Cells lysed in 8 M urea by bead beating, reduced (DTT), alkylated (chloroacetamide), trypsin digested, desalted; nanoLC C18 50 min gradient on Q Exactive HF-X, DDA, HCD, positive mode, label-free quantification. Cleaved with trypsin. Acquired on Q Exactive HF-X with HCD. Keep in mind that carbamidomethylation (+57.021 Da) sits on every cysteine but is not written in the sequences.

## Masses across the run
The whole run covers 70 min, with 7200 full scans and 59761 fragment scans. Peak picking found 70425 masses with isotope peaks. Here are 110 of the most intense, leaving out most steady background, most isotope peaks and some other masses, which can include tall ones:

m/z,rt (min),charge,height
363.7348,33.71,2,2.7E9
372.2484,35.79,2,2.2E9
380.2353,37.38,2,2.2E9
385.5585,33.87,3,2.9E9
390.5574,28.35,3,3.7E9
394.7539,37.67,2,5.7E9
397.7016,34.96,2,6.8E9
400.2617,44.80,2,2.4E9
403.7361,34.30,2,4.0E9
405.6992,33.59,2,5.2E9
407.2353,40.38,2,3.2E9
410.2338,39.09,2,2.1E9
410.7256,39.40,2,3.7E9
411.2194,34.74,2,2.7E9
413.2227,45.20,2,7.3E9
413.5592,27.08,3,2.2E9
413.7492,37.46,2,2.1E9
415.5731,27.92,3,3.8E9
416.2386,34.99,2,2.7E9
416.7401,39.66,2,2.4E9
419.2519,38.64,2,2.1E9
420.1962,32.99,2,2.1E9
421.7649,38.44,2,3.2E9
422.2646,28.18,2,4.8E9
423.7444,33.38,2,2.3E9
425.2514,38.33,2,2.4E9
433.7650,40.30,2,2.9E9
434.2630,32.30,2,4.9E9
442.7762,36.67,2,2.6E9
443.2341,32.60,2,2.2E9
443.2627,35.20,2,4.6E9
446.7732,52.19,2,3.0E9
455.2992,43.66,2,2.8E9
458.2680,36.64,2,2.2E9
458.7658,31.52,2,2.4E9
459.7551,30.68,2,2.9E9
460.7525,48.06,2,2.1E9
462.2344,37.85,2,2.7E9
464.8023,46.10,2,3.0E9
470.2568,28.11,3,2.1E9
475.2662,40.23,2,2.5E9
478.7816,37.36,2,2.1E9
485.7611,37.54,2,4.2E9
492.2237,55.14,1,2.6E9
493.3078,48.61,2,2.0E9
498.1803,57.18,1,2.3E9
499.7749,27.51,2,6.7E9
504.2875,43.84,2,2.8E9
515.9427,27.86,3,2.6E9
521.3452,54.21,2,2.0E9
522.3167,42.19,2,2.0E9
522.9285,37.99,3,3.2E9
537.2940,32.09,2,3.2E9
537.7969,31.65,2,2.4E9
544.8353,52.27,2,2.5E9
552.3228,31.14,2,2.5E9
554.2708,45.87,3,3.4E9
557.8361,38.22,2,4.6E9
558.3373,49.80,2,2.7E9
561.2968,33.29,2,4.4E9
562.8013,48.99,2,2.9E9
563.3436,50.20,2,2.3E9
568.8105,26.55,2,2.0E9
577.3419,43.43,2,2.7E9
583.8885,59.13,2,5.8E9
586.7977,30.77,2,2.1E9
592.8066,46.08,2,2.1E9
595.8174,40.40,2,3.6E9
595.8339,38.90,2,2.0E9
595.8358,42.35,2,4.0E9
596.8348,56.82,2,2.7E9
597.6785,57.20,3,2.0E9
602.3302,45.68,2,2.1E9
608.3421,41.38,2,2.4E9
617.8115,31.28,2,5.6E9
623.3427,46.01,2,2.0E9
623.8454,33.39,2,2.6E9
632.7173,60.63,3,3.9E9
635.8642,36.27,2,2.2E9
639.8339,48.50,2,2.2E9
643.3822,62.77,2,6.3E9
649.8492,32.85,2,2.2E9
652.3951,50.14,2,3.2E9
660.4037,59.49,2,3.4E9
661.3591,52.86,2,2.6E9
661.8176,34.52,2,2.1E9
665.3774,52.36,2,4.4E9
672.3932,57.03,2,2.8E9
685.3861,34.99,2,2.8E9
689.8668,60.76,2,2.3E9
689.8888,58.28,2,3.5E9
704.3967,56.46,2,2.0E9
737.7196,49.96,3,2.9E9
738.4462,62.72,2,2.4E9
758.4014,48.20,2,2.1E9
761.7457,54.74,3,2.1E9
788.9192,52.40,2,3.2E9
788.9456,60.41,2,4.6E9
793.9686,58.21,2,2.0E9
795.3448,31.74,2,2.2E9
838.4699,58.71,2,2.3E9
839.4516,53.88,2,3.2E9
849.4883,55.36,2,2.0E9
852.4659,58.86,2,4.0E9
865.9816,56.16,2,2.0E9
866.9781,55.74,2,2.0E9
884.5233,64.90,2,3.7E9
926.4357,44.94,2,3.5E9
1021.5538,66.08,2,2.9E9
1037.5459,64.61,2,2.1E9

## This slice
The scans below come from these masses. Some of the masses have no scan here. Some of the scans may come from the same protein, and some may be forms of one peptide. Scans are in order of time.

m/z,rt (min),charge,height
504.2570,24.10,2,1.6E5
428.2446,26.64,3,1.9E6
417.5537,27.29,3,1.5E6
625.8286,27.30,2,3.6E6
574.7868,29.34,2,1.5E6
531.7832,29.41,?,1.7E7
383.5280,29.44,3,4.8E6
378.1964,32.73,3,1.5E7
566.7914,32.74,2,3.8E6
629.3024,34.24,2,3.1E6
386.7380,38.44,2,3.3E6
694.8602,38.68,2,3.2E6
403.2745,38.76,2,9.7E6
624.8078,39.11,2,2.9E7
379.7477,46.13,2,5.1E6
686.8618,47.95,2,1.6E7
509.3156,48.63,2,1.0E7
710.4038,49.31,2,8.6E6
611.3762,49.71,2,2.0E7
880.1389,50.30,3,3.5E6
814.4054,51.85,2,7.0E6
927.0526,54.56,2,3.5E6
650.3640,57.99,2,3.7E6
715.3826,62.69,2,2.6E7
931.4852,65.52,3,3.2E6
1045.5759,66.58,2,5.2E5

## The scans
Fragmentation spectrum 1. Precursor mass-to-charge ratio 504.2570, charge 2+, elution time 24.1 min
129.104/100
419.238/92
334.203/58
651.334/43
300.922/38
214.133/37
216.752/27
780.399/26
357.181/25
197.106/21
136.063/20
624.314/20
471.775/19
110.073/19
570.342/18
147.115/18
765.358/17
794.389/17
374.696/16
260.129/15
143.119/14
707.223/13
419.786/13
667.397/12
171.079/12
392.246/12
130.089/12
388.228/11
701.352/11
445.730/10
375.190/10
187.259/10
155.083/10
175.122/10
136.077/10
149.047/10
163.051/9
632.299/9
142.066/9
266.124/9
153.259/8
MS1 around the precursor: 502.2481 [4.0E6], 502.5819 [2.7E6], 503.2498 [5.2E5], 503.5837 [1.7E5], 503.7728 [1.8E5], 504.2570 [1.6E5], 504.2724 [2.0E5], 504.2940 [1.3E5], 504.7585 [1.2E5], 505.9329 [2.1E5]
Ion assignments: no ion series assigned
Rank 1: unassigned

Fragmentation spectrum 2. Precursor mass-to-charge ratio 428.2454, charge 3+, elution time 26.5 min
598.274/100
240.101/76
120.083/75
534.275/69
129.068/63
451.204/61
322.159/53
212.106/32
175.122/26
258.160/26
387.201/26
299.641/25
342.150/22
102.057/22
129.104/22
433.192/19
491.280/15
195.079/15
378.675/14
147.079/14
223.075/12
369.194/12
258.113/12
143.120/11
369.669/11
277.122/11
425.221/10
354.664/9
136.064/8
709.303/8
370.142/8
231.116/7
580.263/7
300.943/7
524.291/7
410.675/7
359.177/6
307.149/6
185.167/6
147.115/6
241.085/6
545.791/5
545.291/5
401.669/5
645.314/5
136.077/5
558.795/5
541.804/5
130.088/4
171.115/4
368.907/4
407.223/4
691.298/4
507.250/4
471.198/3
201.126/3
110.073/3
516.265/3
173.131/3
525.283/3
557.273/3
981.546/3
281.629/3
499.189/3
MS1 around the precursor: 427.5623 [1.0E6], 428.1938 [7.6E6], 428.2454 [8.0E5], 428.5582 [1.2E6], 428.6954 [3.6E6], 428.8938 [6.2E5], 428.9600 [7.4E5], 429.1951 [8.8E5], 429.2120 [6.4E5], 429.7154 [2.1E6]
Ion assignments: [(102.057, "imm(E)"), (110.073, "imm(H)"), (129.104, "y1-H2O"), (130.088, "y1-NH3"), (147.115, "y1"), (173.131, "a2"), (201.126, "b2"), (491.280, "y8^2"), (541.804, "y9^2"), (981.546, "y8")]
Rank 1: LSTPEIHKTEK
Certainty: 90%
Runners-up: none in contention
Source protein: DNA phosphorothioation-dependent restriction protein DptG (dptG, A0A1D2LJZ5)

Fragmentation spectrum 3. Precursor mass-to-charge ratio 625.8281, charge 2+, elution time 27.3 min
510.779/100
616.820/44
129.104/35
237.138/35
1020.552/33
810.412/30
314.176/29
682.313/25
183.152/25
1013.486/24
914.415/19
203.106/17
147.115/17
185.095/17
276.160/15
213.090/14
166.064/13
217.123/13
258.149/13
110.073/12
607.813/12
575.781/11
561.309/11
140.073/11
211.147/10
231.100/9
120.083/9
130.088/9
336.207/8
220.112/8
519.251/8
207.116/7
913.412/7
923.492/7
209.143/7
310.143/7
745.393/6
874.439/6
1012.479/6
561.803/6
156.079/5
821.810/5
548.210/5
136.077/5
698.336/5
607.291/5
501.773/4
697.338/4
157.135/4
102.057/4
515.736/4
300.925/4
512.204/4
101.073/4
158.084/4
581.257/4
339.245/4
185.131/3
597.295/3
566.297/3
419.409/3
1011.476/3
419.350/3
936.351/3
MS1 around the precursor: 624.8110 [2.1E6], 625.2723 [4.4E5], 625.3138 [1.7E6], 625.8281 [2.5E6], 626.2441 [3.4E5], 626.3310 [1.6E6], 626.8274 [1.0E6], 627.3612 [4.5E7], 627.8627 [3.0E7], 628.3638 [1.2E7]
Ion assignments: [(102.057, "a1"), (129.104, "y1-H2O"), (130.088, "y1-NH3"), (136.077, "imm(Y)"), (147.115, "y1"), (183.152, "internal PI-CO"), (203.106, "a2"), (211.147, "internal PI"), (213.090, "b2-H2O"), (231.100, "b2"), (258.149, "y2-H2O"), (276.160, "y2"), (310.143, "b3-H2O"), (339.245, "internal PIK"), (501.773, "y8-H2O^2"), (510.779, "y8^2"), (519.251, "y4"), (561.309, "y9^2"), (616.820, "parent-H2O^2"), (682.313, "y5"), (810.412, "y6"), (923.492, "y7"), (1020.552, "y8")]
Rank 1: ETPIKYNEEK
Certainty: 99%
Runners-up: none in contention
Source protein: CAP domain-containing protein (CNY62_02270, A0A1D2KU14)

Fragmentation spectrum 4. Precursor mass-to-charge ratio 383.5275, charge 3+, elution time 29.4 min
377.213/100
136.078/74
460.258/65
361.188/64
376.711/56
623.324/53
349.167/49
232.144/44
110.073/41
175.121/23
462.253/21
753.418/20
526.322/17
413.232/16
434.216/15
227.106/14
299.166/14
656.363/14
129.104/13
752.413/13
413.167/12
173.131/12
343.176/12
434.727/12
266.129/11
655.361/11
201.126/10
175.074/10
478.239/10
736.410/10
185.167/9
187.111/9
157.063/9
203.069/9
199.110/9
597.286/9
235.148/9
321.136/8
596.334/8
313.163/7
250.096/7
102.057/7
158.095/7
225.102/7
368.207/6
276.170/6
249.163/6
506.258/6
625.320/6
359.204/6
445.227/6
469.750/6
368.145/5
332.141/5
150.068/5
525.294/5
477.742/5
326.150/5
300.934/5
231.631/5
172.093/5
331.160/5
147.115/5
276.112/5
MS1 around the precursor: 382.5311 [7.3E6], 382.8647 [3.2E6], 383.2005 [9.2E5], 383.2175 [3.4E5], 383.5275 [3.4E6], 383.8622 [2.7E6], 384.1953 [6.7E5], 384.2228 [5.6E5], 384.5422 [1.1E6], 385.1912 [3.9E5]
Ion assignments: [(102.057, "imm(E)"), (110.073, "imm(H)"), (136.078, "imm(Y)"), (158.095, "y1-NH3"), (172.093, "y3-H2O^2"), (175.121, "y1"), (232.144, "y2"), (266.129, "internal GAH"), (343.176, "y3-H2O"), (349.167, "b4-CH4SO"), (361.188, "y3"), (413.167, "b4"), (460.258, "y4"), (462.253, "b5-CH4SO"), (623.324, "y5"), (625.320, "b6-CH4SO"), (736.410, "y6")]
Rank 1: M(+15.99)GAHIYVEGR
Certainty: 99%
Runners-up: none in contention
Source protein: UDP-N-acetylglucosamine 1-carboxyvinyltransferase (murAB, A0A1D2LBL5)

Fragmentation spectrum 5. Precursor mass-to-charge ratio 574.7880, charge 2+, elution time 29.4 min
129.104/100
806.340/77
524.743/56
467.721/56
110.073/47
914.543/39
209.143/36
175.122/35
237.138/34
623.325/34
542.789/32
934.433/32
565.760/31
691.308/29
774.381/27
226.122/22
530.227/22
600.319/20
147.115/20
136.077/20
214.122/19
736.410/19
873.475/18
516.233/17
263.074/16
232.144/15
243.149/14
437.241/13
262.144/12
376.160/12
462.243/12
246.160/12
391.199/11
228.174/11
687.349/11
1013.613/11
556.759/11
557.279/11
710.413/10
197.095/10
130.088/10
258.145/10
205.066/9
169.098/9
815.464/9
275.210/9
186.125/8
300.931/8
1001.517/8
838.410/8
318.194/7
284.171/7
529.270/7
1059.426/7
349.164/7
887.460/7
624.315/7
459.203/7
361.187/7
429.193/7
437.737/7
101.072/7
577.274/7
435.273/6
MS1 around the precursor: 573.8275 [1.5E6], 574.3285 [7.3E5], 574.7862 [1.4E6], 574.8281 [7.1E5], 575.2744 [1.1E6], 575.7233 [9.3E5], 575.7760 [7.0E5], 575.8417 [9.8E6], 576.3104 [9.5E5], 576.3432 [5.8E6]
Same neutral mass as scan 4, at another charge and at about the same time. Recurring here: that scan's y1, y2, y3, y5 and y6.
Ion assignments: [(110.073, "imm(H)"), (136.077, "imm(Y)"), (175.122, "y1"), (205.066, "b2"), (232.144, "y2"), (349.164, "b4-CH4SO"), (361.187, "y3"), (437.241, "y7^2"), (542.789, "parent-CH4SO^2"), (623.325, "y5"), (736.410, "y6"), (873.475, "y7"), (1001.517, "y9")]
Rank 1: M(+15.99)GAHIYVEGR
Certainty: 99%
Runners-up: none in contention
Source protein: UDP-N-acetylglucosamine 1-carboxyvinyltransferase (murAB, A0A1D2LBL5)
Probably co-isolated: M(+15.99)DLSSPAAADR/2 at m/z 575.27, with b2 263.074, b3 376.160, y6 600.319, y7 687.349, y8 774.381

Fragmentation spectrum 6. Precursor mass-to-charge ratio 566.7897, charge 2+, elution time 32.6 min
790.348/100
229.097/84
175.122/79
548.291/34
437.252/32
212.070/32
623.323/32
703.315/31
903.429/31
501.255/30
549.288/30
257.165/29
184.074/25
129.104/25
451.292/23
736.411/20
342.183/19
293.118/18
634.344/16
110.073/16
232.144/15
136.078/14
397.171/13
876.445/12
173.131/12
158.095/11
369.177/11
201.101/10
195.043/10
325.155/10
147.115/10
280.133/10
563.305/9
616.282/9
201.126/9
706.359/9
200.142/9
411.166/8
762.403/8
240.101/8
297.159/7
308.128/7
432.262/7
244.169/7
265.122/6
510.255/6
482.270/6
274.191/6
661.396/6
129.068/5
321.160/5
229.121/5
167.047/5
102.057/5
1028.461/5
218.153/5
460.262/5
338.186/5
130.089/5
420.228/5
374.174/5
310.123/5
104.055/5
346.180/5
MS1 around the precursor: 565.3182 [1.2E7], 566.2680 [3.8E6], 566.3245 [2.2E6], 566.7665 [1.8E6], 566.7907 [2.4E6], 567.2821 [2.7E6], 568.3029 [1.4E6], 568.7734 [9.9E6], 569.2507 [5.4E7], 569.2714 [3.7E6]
Compared with scan 4, the neutral mass is about 16.00 Da lighter. Shared peaks include that scan's y1, y2, y4, y5 and y6. Shifted by that mass: scan 4's b4 to 397.171.
Ion assignments: [(102.057, "imm(E)"), (104.055, "imm(M)"), (110.073, "imm(H)"), (136.078, "imm(Y)"), (158.095, "y1-NH3"), (175.122, "y1"), (232.144, "y2"), (369.177, "a4"), (397.171, "b4"), (460.262, "y4"), (510.255, "b5"), (623.323, "y5"), (736.411, "y6")]
Rank 1: MGAHIYVEGR
Certainty: 99%
Runners-up: none in contention
Source protein: UDP-N-acetylglucosamine 1-carboxyvinyltransferase (murAB, A0A1D2LBL5)
Probably co-isolated: NNISSDYYR/2 at m/z 566.27, with b2 229.097, y2 338.186, b3 342.183, y3 501.255, y4 616.282, y5 703.315, y6 790.348, y7 903.429

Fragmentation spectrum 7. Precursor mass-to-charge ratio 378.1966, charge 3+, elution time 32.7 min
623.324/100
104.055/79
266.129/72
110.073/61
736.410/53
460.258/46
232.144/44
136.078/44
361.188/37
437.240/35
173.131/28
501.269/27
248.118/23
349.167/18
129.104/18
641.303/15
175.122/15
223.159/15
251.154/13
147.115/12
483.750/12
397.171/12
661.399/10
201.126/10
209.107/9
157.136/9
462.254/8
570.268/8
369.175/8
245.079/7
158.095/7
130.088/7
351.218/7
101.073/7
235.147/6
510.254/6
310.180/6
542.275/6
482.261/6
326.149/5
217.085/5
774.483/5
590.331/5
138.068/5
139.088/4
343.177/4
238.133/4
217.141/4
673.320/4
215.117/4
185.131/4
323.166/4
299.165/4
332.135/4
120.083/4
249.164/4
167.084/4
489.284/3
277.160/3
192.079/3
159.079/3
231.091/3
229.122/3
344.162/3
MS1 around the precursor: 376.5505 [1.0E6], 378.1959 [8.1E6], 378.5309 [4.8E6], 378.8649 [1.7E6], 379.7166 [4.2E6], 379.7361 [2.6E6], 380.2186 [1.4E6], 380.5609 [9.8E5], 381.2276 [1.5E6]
Same neutral mass as scan 6, at another charge and at about the same time. Recurring here: scan 6's b4, b5, y1, y2, y4, y5 and y6.
Ion assignments: [(104.055, "imm(M)"), (110.073, "imm(H)"), (136.078, "imm(Y)"), (158.095, "y1-NH3"), (175.122, "y1"), (201.126, "internal VE-CO"), (209.107, "internal AH"), (215.117, "y2-NH3"), (223.159, "internal HI-CO"), (229.122, "internal VE"), (232.144, "y2"), (249.164, "internal IY-CO"), (251.154, "internal HI"), (266.129, "internal GAH"), (277.160, "internal IY"), (343.177, "y3-H2O"), (344.162, "y3-NH3"), (361.188, "y3"), (369.175, "a4"), (397.171, "b4"), (437.240, "y7^2"), (460.258, "y4"), (482.261, "a5"), (501.269, "y9^2"), (510.254, "b5"), (623.324, "y5"), (673.320, "b6"), (736.410, "y6")]
Rank 1: MGAHIYVEGR
Certainty: 99%
Runners-up: none in contention
Source protein: UDP-N-acetylglucosamine 1-carboxyvinyltransferase (murAB, A0A1D2LBL5)

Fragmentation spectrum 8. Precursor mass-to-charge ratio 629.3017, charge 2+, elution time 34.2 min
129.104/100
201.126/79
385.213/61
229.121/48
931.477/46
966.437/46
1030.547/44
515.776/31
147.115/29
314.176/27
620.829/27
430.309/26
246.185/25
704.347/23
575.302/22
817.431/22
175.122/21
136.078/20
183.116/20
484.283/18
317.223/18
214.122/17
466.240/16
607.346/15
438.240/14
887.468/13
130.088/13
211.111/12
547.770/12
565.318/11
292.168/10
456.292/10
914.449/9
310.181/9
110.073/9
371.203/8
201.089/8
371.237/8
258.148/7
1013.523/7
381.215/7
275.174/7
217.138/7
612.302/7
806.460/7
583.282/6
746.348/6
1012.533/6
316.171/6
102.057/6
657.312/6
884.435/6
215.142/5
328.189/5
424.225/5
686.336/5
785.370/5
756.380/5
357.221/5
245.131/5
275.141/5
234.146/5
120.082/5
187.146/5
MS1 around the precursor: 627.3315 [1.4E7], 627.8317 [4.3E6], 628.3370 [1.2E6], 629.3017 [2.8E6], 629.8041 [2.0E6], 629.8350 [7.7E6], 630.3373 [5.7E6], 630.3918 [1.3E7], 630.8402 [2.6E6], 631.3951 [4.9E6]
Ion assignments: [(120.082, "imm(F)"), (129.104, "y1-H2O"), (130.088, "y1-NH3"), (136.078, "imm(Y)"), (147.115, "y1"), (234.146, "y2"), (275.141, "b2-NH3"), (292.168, "b2"), (381.215, "y3"), (547.770, "y9^2"), (583.282, "y5"), (657.312, "b5-H2O"), (746.348, "y6"), (966.437, "y8")]
Rank 1: YKGYYSDFSK
Certainty: 99%
Runners-up: none in contention
Source protein: DNA phosphorothioation-dependent restriction protein DptG (dptG, A0A1D2LJZ5)
Probably co-isolated: EVVNLEHYQK/2 at m/z 629.83, with b2 229.121, y2 275.174, b3 328.189, y3 438.240, y4 575.302, y5 704.347, y6 817.431, y7 931.477, y8 1030.547

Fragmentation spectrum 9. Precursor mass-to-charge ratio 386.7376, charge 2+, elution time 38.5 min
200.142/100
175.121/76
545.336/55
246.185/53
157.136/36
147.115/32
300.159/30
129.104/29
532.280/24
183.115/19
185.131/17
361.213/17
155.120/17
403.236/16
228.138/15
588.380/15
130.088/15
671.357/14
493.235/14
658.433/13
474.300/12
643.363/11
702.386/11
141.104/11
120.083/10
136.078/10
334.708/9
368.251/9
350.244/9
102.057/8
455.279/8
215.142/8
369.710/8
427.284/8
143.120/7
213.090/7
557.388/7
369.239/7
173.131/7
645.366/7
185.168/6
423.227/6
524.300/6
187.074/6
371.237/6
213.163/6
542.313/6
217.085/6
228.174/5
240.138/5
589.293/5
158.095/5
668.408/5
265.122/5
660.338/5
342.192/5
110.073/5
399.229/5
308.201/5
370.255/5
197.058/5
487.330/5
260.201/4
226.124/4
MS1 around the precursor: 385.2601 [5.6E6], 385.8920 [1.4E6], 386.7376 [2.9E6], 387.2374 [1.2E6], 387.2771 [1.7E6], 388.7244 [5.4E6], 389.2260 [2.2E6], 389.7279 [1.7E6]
Ion assignments: [(129.104, "y1-H2O"), (130.088, "y1-NH3"), (147.115, "y1"), (200.142, "a2"), (228.138, "b2"), (228.174, "y2-H2O"), (246.185, "y2"), (300.159, "internal AID"), (361.213, "y3"), (399.229, "internal AIDV"), (474.300, "y4"), (545.336, "y5")]
Rank 1: NIAIDVK
Certainty: 99%
Runners-up: none in contention
Source protein: DUF4097 domain-containing protein (CNY62_02700, A0A1D2LT64)

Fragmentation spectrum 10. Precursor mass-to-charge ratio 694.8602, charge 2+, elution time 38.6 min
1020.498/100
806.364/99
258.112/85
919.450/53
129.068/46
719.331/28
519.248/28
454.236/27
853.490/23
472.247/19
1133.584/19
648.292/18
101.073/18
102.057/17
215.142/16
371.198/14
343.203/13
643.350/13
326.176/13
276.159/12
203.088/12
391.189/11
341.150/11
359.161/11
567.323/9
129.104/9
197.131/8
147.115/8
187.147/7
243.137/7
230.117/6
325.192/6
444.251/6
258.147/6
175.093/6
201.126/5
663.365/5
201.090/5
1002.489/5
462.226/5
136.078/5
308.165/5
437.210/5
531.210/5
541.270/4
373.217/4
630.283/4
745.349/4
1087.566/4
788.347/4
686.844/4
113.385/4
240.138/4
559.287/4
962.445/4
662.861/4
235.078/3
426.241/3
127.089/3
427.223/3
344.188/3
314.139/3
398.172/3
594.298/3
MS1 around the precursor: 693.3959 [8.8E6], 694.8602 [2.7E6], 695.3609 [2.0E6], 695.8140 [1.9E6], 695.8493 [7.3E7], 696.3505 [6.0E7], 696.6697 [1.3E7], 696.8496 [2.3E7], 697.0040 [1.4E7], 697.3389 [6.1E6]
Ion assignments: [(102.057, "imm(E)"), (129.104, "y1-H2O"), (147.115, "y1"), (175.093, "a2"), (203.088, "b2"), (343.203, "y3-NH3"), (643.350, "y6"), (662.861, "parent-CH4SO^2"), (663.365, "parent-CH4SO^2 isotope"), (853.490, "y8"), (1087.566, "y10")]
Rank 1: AMVSM(+15.99)PLPEGNVK
Certainty: 90%
Runners-up: none in contention
Source protein: UDP-N-acetylglucosamine 1-carboxyvinyltransferase (murAB, A0A1D2LBL5)
Probably co-isolated: GAEITISAEGADEK/2 at m/z 695.85, with b2 129.068, b3 258.112, y2 276.159, b4 371.198, y3 391.189, y4 462.226, b5 472.247, y5 519.248, y6 648.292, y7 719.331, y8 806.364, y9 919.450, y10 1020.498, y11 1133.584

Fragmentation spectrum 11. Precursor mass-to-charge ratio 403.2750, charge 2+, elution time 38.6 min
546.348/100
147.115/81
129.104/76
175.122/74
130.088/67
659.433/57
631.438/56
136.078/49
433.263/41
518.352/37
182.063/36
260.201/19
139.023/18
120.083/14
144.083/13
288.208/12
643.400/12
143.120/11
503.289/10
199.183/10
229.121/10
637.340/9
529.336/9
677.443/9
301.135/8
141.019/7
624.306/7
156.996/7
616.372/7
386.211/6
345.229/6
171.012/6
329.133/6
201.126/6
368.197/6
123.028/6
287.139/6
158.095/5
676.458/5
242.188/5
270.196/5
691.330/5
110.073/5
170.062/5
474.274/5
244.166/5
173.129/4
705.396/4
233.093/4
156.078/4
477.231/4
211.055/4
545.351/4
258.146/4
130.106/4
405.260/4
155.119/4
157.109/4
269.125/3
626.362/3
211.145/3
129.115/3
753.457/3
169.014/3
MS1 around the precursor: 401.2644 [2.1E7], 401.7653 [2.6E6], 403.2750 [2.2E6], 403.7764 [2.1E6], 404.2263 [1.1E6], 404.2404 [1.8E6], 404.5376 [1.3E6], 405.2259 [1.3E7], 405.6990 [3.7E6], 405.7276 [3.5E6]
Ion assignments: no ion series assigned
Rank 1: no reliable match

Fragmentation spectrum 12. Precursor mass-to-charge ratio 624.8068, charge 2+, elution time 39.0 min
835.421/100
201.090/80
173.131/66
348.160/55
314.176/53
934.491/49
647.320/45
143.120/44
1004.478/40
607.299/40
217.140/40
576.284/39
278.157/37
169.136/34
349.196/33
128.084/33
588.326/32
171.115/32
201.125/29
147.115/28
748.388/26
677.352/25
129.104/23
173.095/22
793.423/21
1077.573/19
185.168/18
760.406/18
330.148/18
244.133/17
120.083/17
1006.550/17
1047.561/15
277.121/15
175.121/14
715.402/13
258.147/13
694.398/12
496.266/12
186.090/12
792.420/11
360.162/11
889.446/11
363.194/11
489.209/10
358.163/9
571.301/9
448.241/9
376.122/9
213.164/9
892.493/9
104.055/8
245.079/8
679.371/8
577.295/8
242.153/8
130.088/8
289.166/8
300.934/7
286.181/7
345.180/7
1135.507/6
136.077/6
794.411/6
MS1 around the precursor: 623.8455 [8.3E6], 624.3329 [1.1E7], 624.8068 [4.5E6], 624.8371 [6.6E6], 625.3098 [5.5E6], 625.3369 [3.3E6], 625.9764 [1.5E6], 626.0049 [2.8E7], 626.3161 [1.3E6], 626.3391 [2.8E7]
Ion assignments: [(104.055, "imm(M)"), (175.121, "y1"), (217.140, "a2"), (289.166, "y2"), (360.162, "b3"), (489.209, "b4"), (576.284, "y5"), (647.320, "y6"), (760.406, "y7"), (889.446, "y8"), (1004.478, "y9")]
Rank 1: LMDELAGTENR
Certainty: 99%
Runners-up: none in contention
Source protein: LemA family protein (lemA, A0A1D2KQS5)
Probably co-isolated: AEIVSATQAAMR/2 at m/z 624.33, with b2 201.090, b3 314.176, y4 448.241, y6 677.352, y7 748.388, y8 835.421, y9 934.491

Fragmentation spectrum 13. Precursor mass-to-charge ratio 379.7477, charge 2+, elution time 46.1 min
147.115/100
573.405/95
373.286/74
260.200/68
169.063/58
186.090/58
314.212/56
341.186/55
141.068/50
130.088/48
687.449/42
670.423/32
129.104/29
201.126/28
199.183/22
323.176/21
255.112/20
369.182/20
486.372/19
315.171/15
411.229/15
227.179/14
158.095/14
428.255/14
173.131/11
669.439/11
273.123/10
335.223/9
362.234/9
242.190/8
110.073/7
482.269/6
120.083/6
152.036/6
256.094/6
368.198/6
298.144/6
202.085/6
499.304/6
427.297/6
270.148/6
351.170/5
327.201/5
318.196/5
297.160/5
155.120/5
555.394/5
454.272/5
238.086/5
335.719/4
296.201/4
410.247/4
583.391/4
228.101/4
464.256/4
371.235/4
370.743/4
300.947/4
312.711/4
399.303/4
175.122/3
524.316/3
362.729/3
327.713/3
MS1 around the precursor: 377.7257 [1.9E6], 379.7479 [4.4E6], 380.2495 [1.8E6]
Ion assignments: [(129.104, "y1-H2O"), (130.088, "y1-NH3"), (147.115, "y1"), (158.095, "a2"), (169.063, "b2-NH3"), (173.131, "internal SL-CO"), (186.090, "b2"), (199.183, "internal LL-CO"), (201.126, "internal SL"), (227.179, "internal LL"), (242.190, "y2-H2O"), (255.112, "b3-H2O"), (256.094, "b3-NH3"), (260.200, "y2"), (273.123, "b3"), (296.201, "internal SLL-H2O"), (314.212, "internal SLL"), (368.198, "b4-H2O"), (369.182, "b4-NH3"), (370.743, "parent-H2O^2"), (371.235, "parent-NH3^2"), (373.286, "y3"), (427.297, "internal SLLI"), (482.269, "b5-NH3"), (486.372, "y4"), (555.394, "y5-H2O"), (573.405, "y5")]
Rank 1: GQSLLIK
Certainty: 40%
Runners-up: GQLSLIK - 5%

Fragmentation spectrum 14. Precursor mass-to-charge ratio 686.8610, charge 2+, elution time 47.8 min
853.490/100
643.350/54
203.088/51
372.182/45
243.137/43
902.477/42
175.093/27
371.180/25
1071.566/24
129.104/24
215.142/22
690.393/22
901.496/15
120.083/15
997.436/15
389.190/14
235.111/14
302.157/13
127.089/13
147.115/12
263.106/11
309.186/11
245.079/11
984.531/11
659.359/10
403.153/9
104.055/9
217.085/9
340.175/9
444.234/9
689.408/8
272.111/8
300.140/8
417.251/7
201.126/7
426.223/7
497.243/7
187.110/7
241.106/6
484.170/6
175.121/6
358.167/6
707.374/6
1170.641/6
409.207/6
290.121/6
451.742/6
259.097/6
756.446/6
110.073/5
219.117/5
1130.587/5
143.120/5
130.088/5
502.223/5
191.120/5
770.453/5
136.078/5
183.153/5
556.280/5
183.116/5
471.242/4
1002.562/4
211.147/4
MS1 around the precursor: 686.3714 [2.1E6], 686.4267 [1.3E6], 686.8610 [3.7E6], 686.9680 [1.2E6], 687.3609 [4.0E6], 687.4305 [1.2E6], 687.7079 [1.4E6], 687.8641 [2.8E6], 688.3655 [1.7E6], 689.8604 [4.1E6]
Relative to scan 10, the neutral mass is about 16.00 Da lighter. The peaks in common include scan 10's b2, y1, y6 and y8. Shifted by that mass: that scan's y10 to 1071.566.
Ion assignments: [(104.055, "imm(M)"), (129.104, "y1-H2O"), (130.088, "y1-NH3"), (147.115, "y1"), (175.093, "a2"), (183.153, "internal PL-CO"), (187.110, "internal VS"), (203.088, "b2"), (211.147, "internal PL"), (302.157, "b3"), (371.180, "b4-H2O"), (389.190, "b4"), (417.251, "y4"), (497.243, "internal PEGNV"), (502.223, "b5-H2O"), (643.350, "y6"), (853.490, "y8"), (984.531, "y9"), (1071.566, "y10"), (1170.641, "y11")]
Rank 1: AMVSMPLPEGNVK
Certainty: 99%
Runners-up: none in contention
Source protein: UDP-N-acetylglucosamine 1-carboxyvinyltransferase (murAB, A0A1D2LBL5)

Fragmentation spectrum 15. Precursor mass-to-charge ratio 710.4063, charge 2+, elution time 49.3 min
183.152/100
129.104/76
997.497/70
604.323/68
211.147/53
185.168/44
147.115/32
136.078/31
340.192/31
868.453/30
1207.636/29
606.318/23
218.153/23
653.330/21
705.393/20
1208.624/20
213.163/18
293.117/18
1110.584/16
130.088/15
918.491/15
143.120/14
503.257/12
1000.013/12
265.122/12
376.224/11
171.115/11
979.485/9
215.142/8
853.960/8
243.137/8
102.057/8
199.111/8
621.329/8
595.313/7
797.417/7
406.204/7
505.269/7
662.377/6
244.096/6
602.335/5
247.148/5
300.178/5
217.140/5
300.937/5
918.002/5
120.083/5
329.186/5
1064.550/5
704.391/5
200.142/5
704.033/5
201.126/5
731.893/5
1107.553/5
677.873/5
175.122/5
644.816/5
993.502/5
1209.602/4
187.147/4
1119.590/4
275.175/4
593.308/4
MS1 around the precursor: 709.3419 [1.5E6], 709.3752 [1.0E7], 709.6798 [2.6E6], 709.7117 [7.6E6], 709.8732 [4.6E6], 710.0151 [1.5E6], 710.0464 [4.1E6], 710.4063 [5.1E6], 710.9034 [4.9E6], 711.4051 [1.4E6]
Ion assignments: [(102.057, "imm(E)"), (129.104, "y1-H2O"), (130.088, "y1-NH3"), (136.078, "imm(Y)"), (147.115, "y1"), (185.168, "a2"), (213.163, "b2"), (275.175, "y2"), (340.192, "internal PIE"), (376.224, "y3"), (406.204, "internal IEY"), (503.257, "internal PIEY"), (505.269, "y4"), (595.313, "y10-H2O^2"), (604.323, "y10^2"), (606.318, "y5"), (705.393, "y6"), (868.453, "y7"), (979.485, "y8-H2O"), (997.497, "y8"), (1110.584, "y9"), (1207.636, "y10")]
Rank 1: LVPIEYVTETQK
Certainty: 90%
Runners-up: none in contention
Source protein: DUF4097 domain-containing protein (CNY62_02700, A0A1D2LT64)

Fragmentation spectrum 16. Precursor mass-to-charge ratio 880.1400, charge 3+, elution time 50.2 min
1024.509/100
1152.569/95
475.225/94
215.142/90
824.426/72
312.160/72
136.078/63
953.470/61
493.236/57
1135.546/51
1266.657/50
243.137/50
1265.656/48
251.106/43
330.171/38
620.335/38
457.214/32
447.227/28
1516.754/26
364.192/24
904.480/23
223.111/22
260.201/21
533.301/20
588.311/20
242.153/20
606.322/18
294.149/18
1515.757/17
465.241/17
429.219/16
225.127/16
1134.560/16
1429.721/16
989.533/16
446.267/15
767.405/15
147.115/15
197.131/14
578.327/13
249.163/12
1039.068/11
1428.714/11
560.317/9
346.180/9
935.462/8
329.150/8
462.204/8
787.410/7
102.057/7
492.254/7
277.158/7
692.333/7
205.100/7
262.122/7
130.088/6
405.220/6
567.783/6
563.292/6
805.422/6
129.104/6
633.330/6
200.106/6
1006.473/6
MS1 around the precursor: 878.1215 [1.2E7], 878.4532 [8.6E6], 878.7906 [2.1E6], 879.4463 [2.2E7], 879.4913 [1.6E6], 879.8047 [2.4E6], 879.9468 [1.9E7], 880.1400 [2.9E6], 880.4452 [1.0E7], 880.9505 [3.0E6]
Ion assignments: [(102.057, "imm(E)"), (129.104, "y1-H2O"), (130.088, "y1-NH3"), (136.078, "imm(Y)"), (147.115, "y1"), (260.201, "y2"), (262.122, "b2"), (462.204, "b4"), (904.480, "y16^2"), (989.533, "y18^2"), (1039.068, "y19^2"), (1516.754, "b15-H2O")]
Rank 1: FNEAVVGLPGGCYLGPRPIDQHIK with an M+1 precursor
Certainty: 80%
Runners-up: none in contention
Source protein: UDP-N-acetylglucosamine 1-carboxyvinyltransferase (murAB, A0A1D2LBL5), if the peptide is right

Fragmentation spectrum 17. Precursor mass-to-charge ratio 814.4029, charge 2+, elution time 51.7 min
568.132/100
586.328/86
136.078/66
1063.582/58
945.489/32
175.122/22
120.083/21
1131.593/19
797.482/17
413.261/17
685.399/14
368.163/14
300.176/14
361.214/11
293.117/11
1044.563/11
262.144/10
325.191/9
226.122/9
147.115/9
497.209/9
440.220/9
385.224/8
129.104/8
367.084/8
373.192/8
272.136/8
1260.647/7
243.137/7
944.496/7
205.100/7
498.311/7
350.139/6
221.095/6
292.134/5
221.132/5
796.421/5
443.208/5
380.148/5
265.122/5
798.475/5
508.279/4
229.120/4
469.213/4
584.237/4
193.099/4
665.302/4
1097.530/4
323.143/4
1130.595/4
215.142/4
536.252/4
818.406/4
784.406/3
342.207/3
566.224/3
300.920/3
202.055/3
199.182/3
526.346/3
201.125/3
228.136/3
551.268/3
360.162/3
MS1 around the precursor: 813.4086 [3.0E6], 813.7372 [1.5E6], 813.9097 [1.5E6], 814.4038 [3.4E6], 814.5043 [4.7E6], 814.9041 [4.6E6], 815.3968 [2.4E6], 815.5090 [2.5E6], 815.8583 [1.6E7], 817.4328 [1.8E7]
Ion assignments: no ion series assigned
Rank 1: unknown

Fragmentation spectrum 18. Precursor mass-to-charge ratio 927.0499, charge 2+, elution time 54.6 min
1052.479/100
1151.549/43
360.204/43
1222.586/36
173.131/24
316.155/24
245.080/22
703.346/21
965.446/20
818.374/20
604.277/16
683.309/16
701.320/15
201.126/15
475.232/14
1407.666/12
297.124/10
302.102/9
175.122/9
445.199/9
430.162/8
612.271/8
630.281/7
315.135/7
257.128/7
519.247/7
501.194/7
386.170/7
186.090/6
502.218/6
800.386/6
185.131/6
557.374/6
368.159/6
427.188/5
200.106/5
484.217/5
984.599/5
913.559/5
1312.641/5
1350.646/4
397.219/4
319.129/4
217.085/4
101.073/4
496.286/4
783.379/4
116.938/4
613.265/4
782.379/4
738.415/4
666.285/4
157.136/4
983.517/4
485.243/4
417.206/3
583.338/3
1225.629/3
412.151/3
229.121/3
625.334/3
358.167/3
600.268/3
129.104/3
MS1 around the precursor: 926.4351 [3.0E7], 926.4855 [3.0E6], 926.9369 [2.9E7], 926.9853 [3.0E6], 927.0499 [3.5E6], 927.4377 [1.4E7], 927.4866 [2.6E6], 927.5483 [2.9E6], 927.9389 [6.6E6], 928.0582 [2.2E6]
Ion assignments: no ion series assigned
Rank 1: not identified

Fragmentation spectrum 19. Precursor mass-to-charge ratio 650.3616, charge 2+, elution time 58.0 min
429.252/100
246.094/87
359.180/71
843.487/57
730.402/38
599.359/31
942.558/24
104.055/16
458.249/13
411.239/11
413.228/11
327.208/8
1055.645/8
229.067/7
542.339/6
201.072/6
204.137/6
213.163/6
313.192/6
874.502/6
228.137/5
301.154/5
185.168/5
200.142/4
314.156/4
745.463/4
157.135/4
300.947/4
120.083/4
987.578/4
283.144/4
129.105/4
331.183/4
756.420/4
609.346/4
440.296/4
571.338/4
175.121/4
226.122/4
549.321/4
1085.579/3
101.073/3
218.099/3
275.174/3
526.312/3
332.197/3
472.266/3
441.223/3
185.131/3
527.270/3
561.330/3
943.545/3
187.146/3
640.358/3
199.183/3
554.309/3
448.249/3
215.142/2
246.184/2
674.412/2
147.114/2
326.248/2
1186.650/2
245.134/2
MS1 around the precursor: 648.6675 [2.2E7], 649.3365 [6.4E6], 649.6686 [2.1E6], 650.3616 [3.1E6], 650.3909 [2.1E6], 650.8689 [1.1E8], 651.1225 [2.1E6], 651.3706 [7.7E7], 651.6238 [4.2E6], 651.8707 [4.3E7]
Ion assignments: [(120.083, "imm(F)"), (175.121, "y1"), (187.146, "a2"), (215.142, "b2"), (609.346, "y5"), (1085.579, "y9")]
Rank 1: ITTDLFTFSVR
Certainty: 90%
Runners-up: none in contention
Source protein: Siphovirus Gp157 family protein (CNY62_02580, A0A291BW84)

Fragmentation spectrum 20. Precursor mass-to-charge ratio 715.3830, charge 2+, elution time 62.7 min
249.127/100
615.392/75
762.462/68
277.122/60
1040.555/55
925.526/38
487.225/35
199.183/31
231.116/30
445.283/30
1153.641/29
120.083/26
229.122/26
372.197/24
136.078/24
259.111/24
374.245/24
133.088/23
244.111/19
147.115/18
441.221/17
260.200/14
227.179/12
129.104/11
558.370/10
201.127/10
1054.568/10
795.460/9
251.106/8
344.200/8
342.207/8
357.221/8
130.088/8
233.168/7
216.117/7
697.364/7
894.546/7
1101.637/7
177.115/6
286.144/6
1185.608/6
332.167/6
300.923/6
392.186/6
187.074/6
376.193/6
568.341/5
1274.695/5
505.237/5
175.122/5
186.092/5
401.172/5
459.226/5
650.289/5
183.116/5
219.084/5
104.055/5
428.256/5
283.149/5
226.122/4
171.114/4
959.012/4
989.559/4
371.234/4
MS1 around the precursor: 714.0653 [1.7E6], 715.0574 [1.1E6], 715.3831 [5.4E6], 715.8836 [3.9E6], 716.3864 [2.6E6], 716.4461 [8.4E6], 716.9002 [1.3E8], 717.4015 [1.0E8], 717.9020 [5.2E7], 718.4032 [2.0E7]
Ion assignments: [(120.083, "imm(F)"), (129.104, "y1-H2O"), (130.088, "y1-NH3"), (136.078, "imm(Y)"), (147.115, "y1"), (171.114, "internal GL"), (186.092, "internal AN"), (201.127, "internal LD-CO"), (229.122, "internal LD"), (249.127, "a2"), (259.111, "b2-H2O"), (260.200, "y2"), (277.122, "b2"), (357.221, "y3-NH3"), (372.197, "b3-H2O"), (374.245, "y3"), (376.193, "internal FLD"), (392.186, "internal LDY"), (428.256, "y4-NH3"), (445.283, "y4"), (487.225, "b4-H2O"), (505.237, "b4"), (558.370, "y5"), (615.392, "y6"), (650.289, "b5-H2O"), (762.462, "y7"), (925.526, "y8"), (1040.555, "y9"), (1153.641, "y10")]
Rank 1: EFLDYFGLANLK
Certainty: 99%
Runners-up: none in contention
Source protein: Segregation and condensation protein B (scpB, A0A1D2KAI4)

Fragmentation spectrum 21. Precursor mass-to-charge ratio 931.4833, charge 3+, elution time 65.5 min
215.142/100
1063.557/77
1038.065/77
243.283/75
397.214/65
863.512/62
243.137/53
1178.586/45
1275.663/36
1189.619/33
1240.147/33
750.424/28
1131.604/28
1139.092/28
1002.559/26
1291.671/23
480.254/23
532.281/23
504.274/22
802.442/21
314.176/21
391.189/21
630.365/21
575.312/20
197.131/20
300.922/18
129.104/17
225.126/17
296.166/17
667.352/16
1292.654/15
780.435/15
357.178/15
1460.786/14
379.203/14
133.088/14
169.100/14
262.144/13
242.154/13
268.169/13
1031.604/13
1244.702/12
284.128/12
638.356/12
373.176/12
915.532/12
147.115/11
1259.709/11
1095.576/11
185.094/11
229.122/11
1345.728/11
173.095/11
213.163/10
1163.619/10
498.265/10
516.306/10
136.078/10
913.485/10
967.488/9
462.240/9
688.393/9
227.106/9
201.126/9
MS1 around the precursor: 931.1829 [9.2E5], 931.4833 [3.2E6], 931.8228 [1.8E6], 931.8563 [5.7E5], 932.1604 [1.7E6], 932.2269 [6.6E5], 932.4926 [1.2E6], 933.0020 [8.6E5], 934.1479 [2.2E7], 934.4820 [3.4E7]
Ion assignments: [(129.104, "y1-H2O"), (147.115, "y1"), (173.095, "internal AT"), (201.126, "internal SL"), (215.142, "a2"), (225.126, "b2-H2O"), (227.106, "internal PE"), (243.137, "b2"), (262.144, "y2"), (296.166, "b3-H2O"), (314.176, "b3"), (373.176, "y3-H2O"), (391.189, "y3"), (397.214, "b4-H2O"), (498.265, "b5-H2O"), (504.274, "y4"), (575.312, "y5"), (688.393, "y6"), (802.442, "y7"), (915.532, "y8"), (1002.559, "y9"), (1038.065, "y18^2"), (1095.576, "y19^2"), (1131.604, "y10"), (1139.092, "y20^2"), (1189.619, "y21^2"), (1240.147, "y22^2"), (1244.702, "y11"), (1275.663, "y23^2"), (1345.728, "y12")]
Rank 1: ELATTSDPEIFKDTLESLNLAIEDK
Certainty: 90%
Runners-up: none in contention
Source protein: Siphovirus Gp157 family protein (CNY62_02580, A0A291BW84)

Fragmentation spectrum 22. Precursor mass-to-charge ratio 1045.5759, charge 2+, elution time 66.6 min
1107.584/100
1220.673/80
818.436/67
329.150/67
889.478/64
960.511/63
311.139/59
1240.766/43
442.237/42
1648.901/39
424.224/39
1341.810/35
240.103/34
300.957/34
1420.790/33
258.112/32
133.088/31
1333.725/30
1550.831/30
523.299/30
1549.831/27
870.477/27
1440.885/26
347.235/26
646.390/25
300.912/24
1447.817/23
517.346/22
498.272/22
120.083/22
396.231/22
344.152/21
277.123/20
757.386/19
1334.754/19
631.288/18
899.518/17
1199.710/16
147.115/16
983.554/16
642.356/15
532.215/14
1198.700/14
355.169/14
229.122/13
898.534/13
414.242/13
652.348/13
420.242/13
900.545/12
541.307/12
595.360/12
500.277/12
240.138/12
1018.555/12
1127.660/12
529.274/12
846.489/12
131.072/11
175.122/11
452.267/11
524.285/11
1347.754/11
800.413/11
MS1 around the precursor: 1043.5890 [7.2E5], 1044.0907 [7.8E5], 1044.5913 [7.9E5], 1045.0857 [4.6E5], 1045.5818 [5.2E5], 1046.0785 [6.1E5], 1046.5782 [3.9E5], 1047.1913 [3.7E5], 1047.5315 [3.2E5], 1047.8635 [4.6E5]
Ion assignments: [(120.083, "imm(F)"), (147.115, "y1"), (229.122, "internal VE"), (240.103, "b2-H2O"), (258.112, "b2"), (311.139, "b3-H2O"), (329.150, "b3"), (347.235, "y3"), (414.242, "a4"), (424.224, "b4-H2O"), (442.237, "b4"), (517.346, "y5"), (523.299, "b5-H2O"), (524.285, "b5-NH3"), (541.307, "b5"), (646.390, "y6"), (652.348, "b6-H2O"), (757.386, "b7"), (818.436, "y8"), (870.477, "b8"), (889.478, "y9"), (960.511, "y10"), (983.554, "b9"), (1107.584, "y11"), (1220.673, "y12"), (1420.790, "y14"), (1549.831, "y15"), (1550.831, "y15 isotope"), (1648.901, "y16")]
Rank 1: EQAIVESLLFAAGDEGLSLK
Certainty: 90%
Runners-up: none in contention
Source protein: Segregation and condensation protein B (scpB, A0A1D2KAI4)

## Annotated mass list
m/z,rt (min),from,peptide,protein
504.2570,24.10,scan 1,no label,-
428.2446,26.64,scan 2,LSTPEIHKTEK,dptG
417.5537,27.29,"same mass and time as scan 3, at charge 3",ETPIKYNEEK,CAP domain-containing protein (A0A1D2KU14)
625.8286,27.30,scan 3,ETPIKYNEEK,CAP domain-containing protein (A0A1D2KU14)
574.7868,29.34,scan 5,M(+15.99)GAHIYVEGR,murAB
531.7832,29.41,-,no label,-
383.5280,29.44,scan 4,M(+15.99)GAHIYVEGR,murAB
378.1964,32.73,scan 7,MGAHIYVEGR,murAB
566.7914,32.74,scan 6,MGAHIYVEGR,murAB
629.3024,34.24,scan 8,YKGYYSDFSK,dptG
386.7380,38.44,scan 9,NIAIDVK,DUF4097 domain-containing protein (A0A1D2LT64)
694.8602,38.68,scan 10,AMVSM(+15.99)PLPEGNVK,murAB
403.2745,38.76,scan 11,no label,-
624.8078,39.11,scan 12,LMDELAGTENR,lemA
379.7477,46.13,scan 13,GQSLLIK (only a guess),-
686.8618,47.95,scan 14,AMVSMPLPEGNVK,murAB
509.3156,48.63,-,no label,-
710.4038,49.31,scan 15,LVPIEYVTETQK,DUF4097 domain-containing protein (A0A1D2LT64)
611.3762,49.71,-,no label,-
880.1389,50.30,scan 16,FNEAVVGLPGGCYLGPRPIDQHIK with an M+1 precursor (uncertain),"murAB, if the peptide is right"
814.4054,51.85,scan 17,no label,-
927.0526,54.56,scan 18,no label,-
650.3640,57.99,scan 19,ITTDLFTFSVR,Siphovirus Gp157 family protein (A0A291BW84)
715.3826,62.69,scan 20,EFLDYFGLANLK,scpB
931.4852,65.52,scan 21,ELATTSDPEIFKDTLESLNLAIEDK,Siphovirus Gp157 family protein (A0A291BW84)
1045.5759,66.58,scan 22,EQAIVESLLFAAGDEGLSLK,scpB

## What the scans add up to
- Scans 2 and 8: 2 peptides of DNA phosphorothioation-dependent restriction protein DptG (dptG, A0A1D2LJZ5). These scans cover residues 55-65 and 174-183 of its 466 residues.
- Scans 4, 5, 6, 7, 10 and 14: 2 peptides of UDP-N-acetylglucosamine 1-carboxyvinyltransferase (murAB, A0A1D2LBL5). These scans cover residues 80-92 and 344-353 of its 422 residues. Scan 16 may belong here too.
- Scans 9 and 15: 2 peptides of DUF4097 domain-containing protein (CNY62_02700, A0A1D2LT64). These scans cover residues 38-49 and 55-61 of its 312 residues.
- Scans 19 and 21: 2 peptides of Siphovirus Gp157 family protein (CNY62_02580, A0A291BW84). These scans cover residues 16-40 and 95-105 of its 159 residues.
- Scans 20 and 22: 2 peptides of Segregation and condensation protein B (scpB, A0A1D2KAI4). These scans cover residues 6-25 and 153-164 of its 208 residues.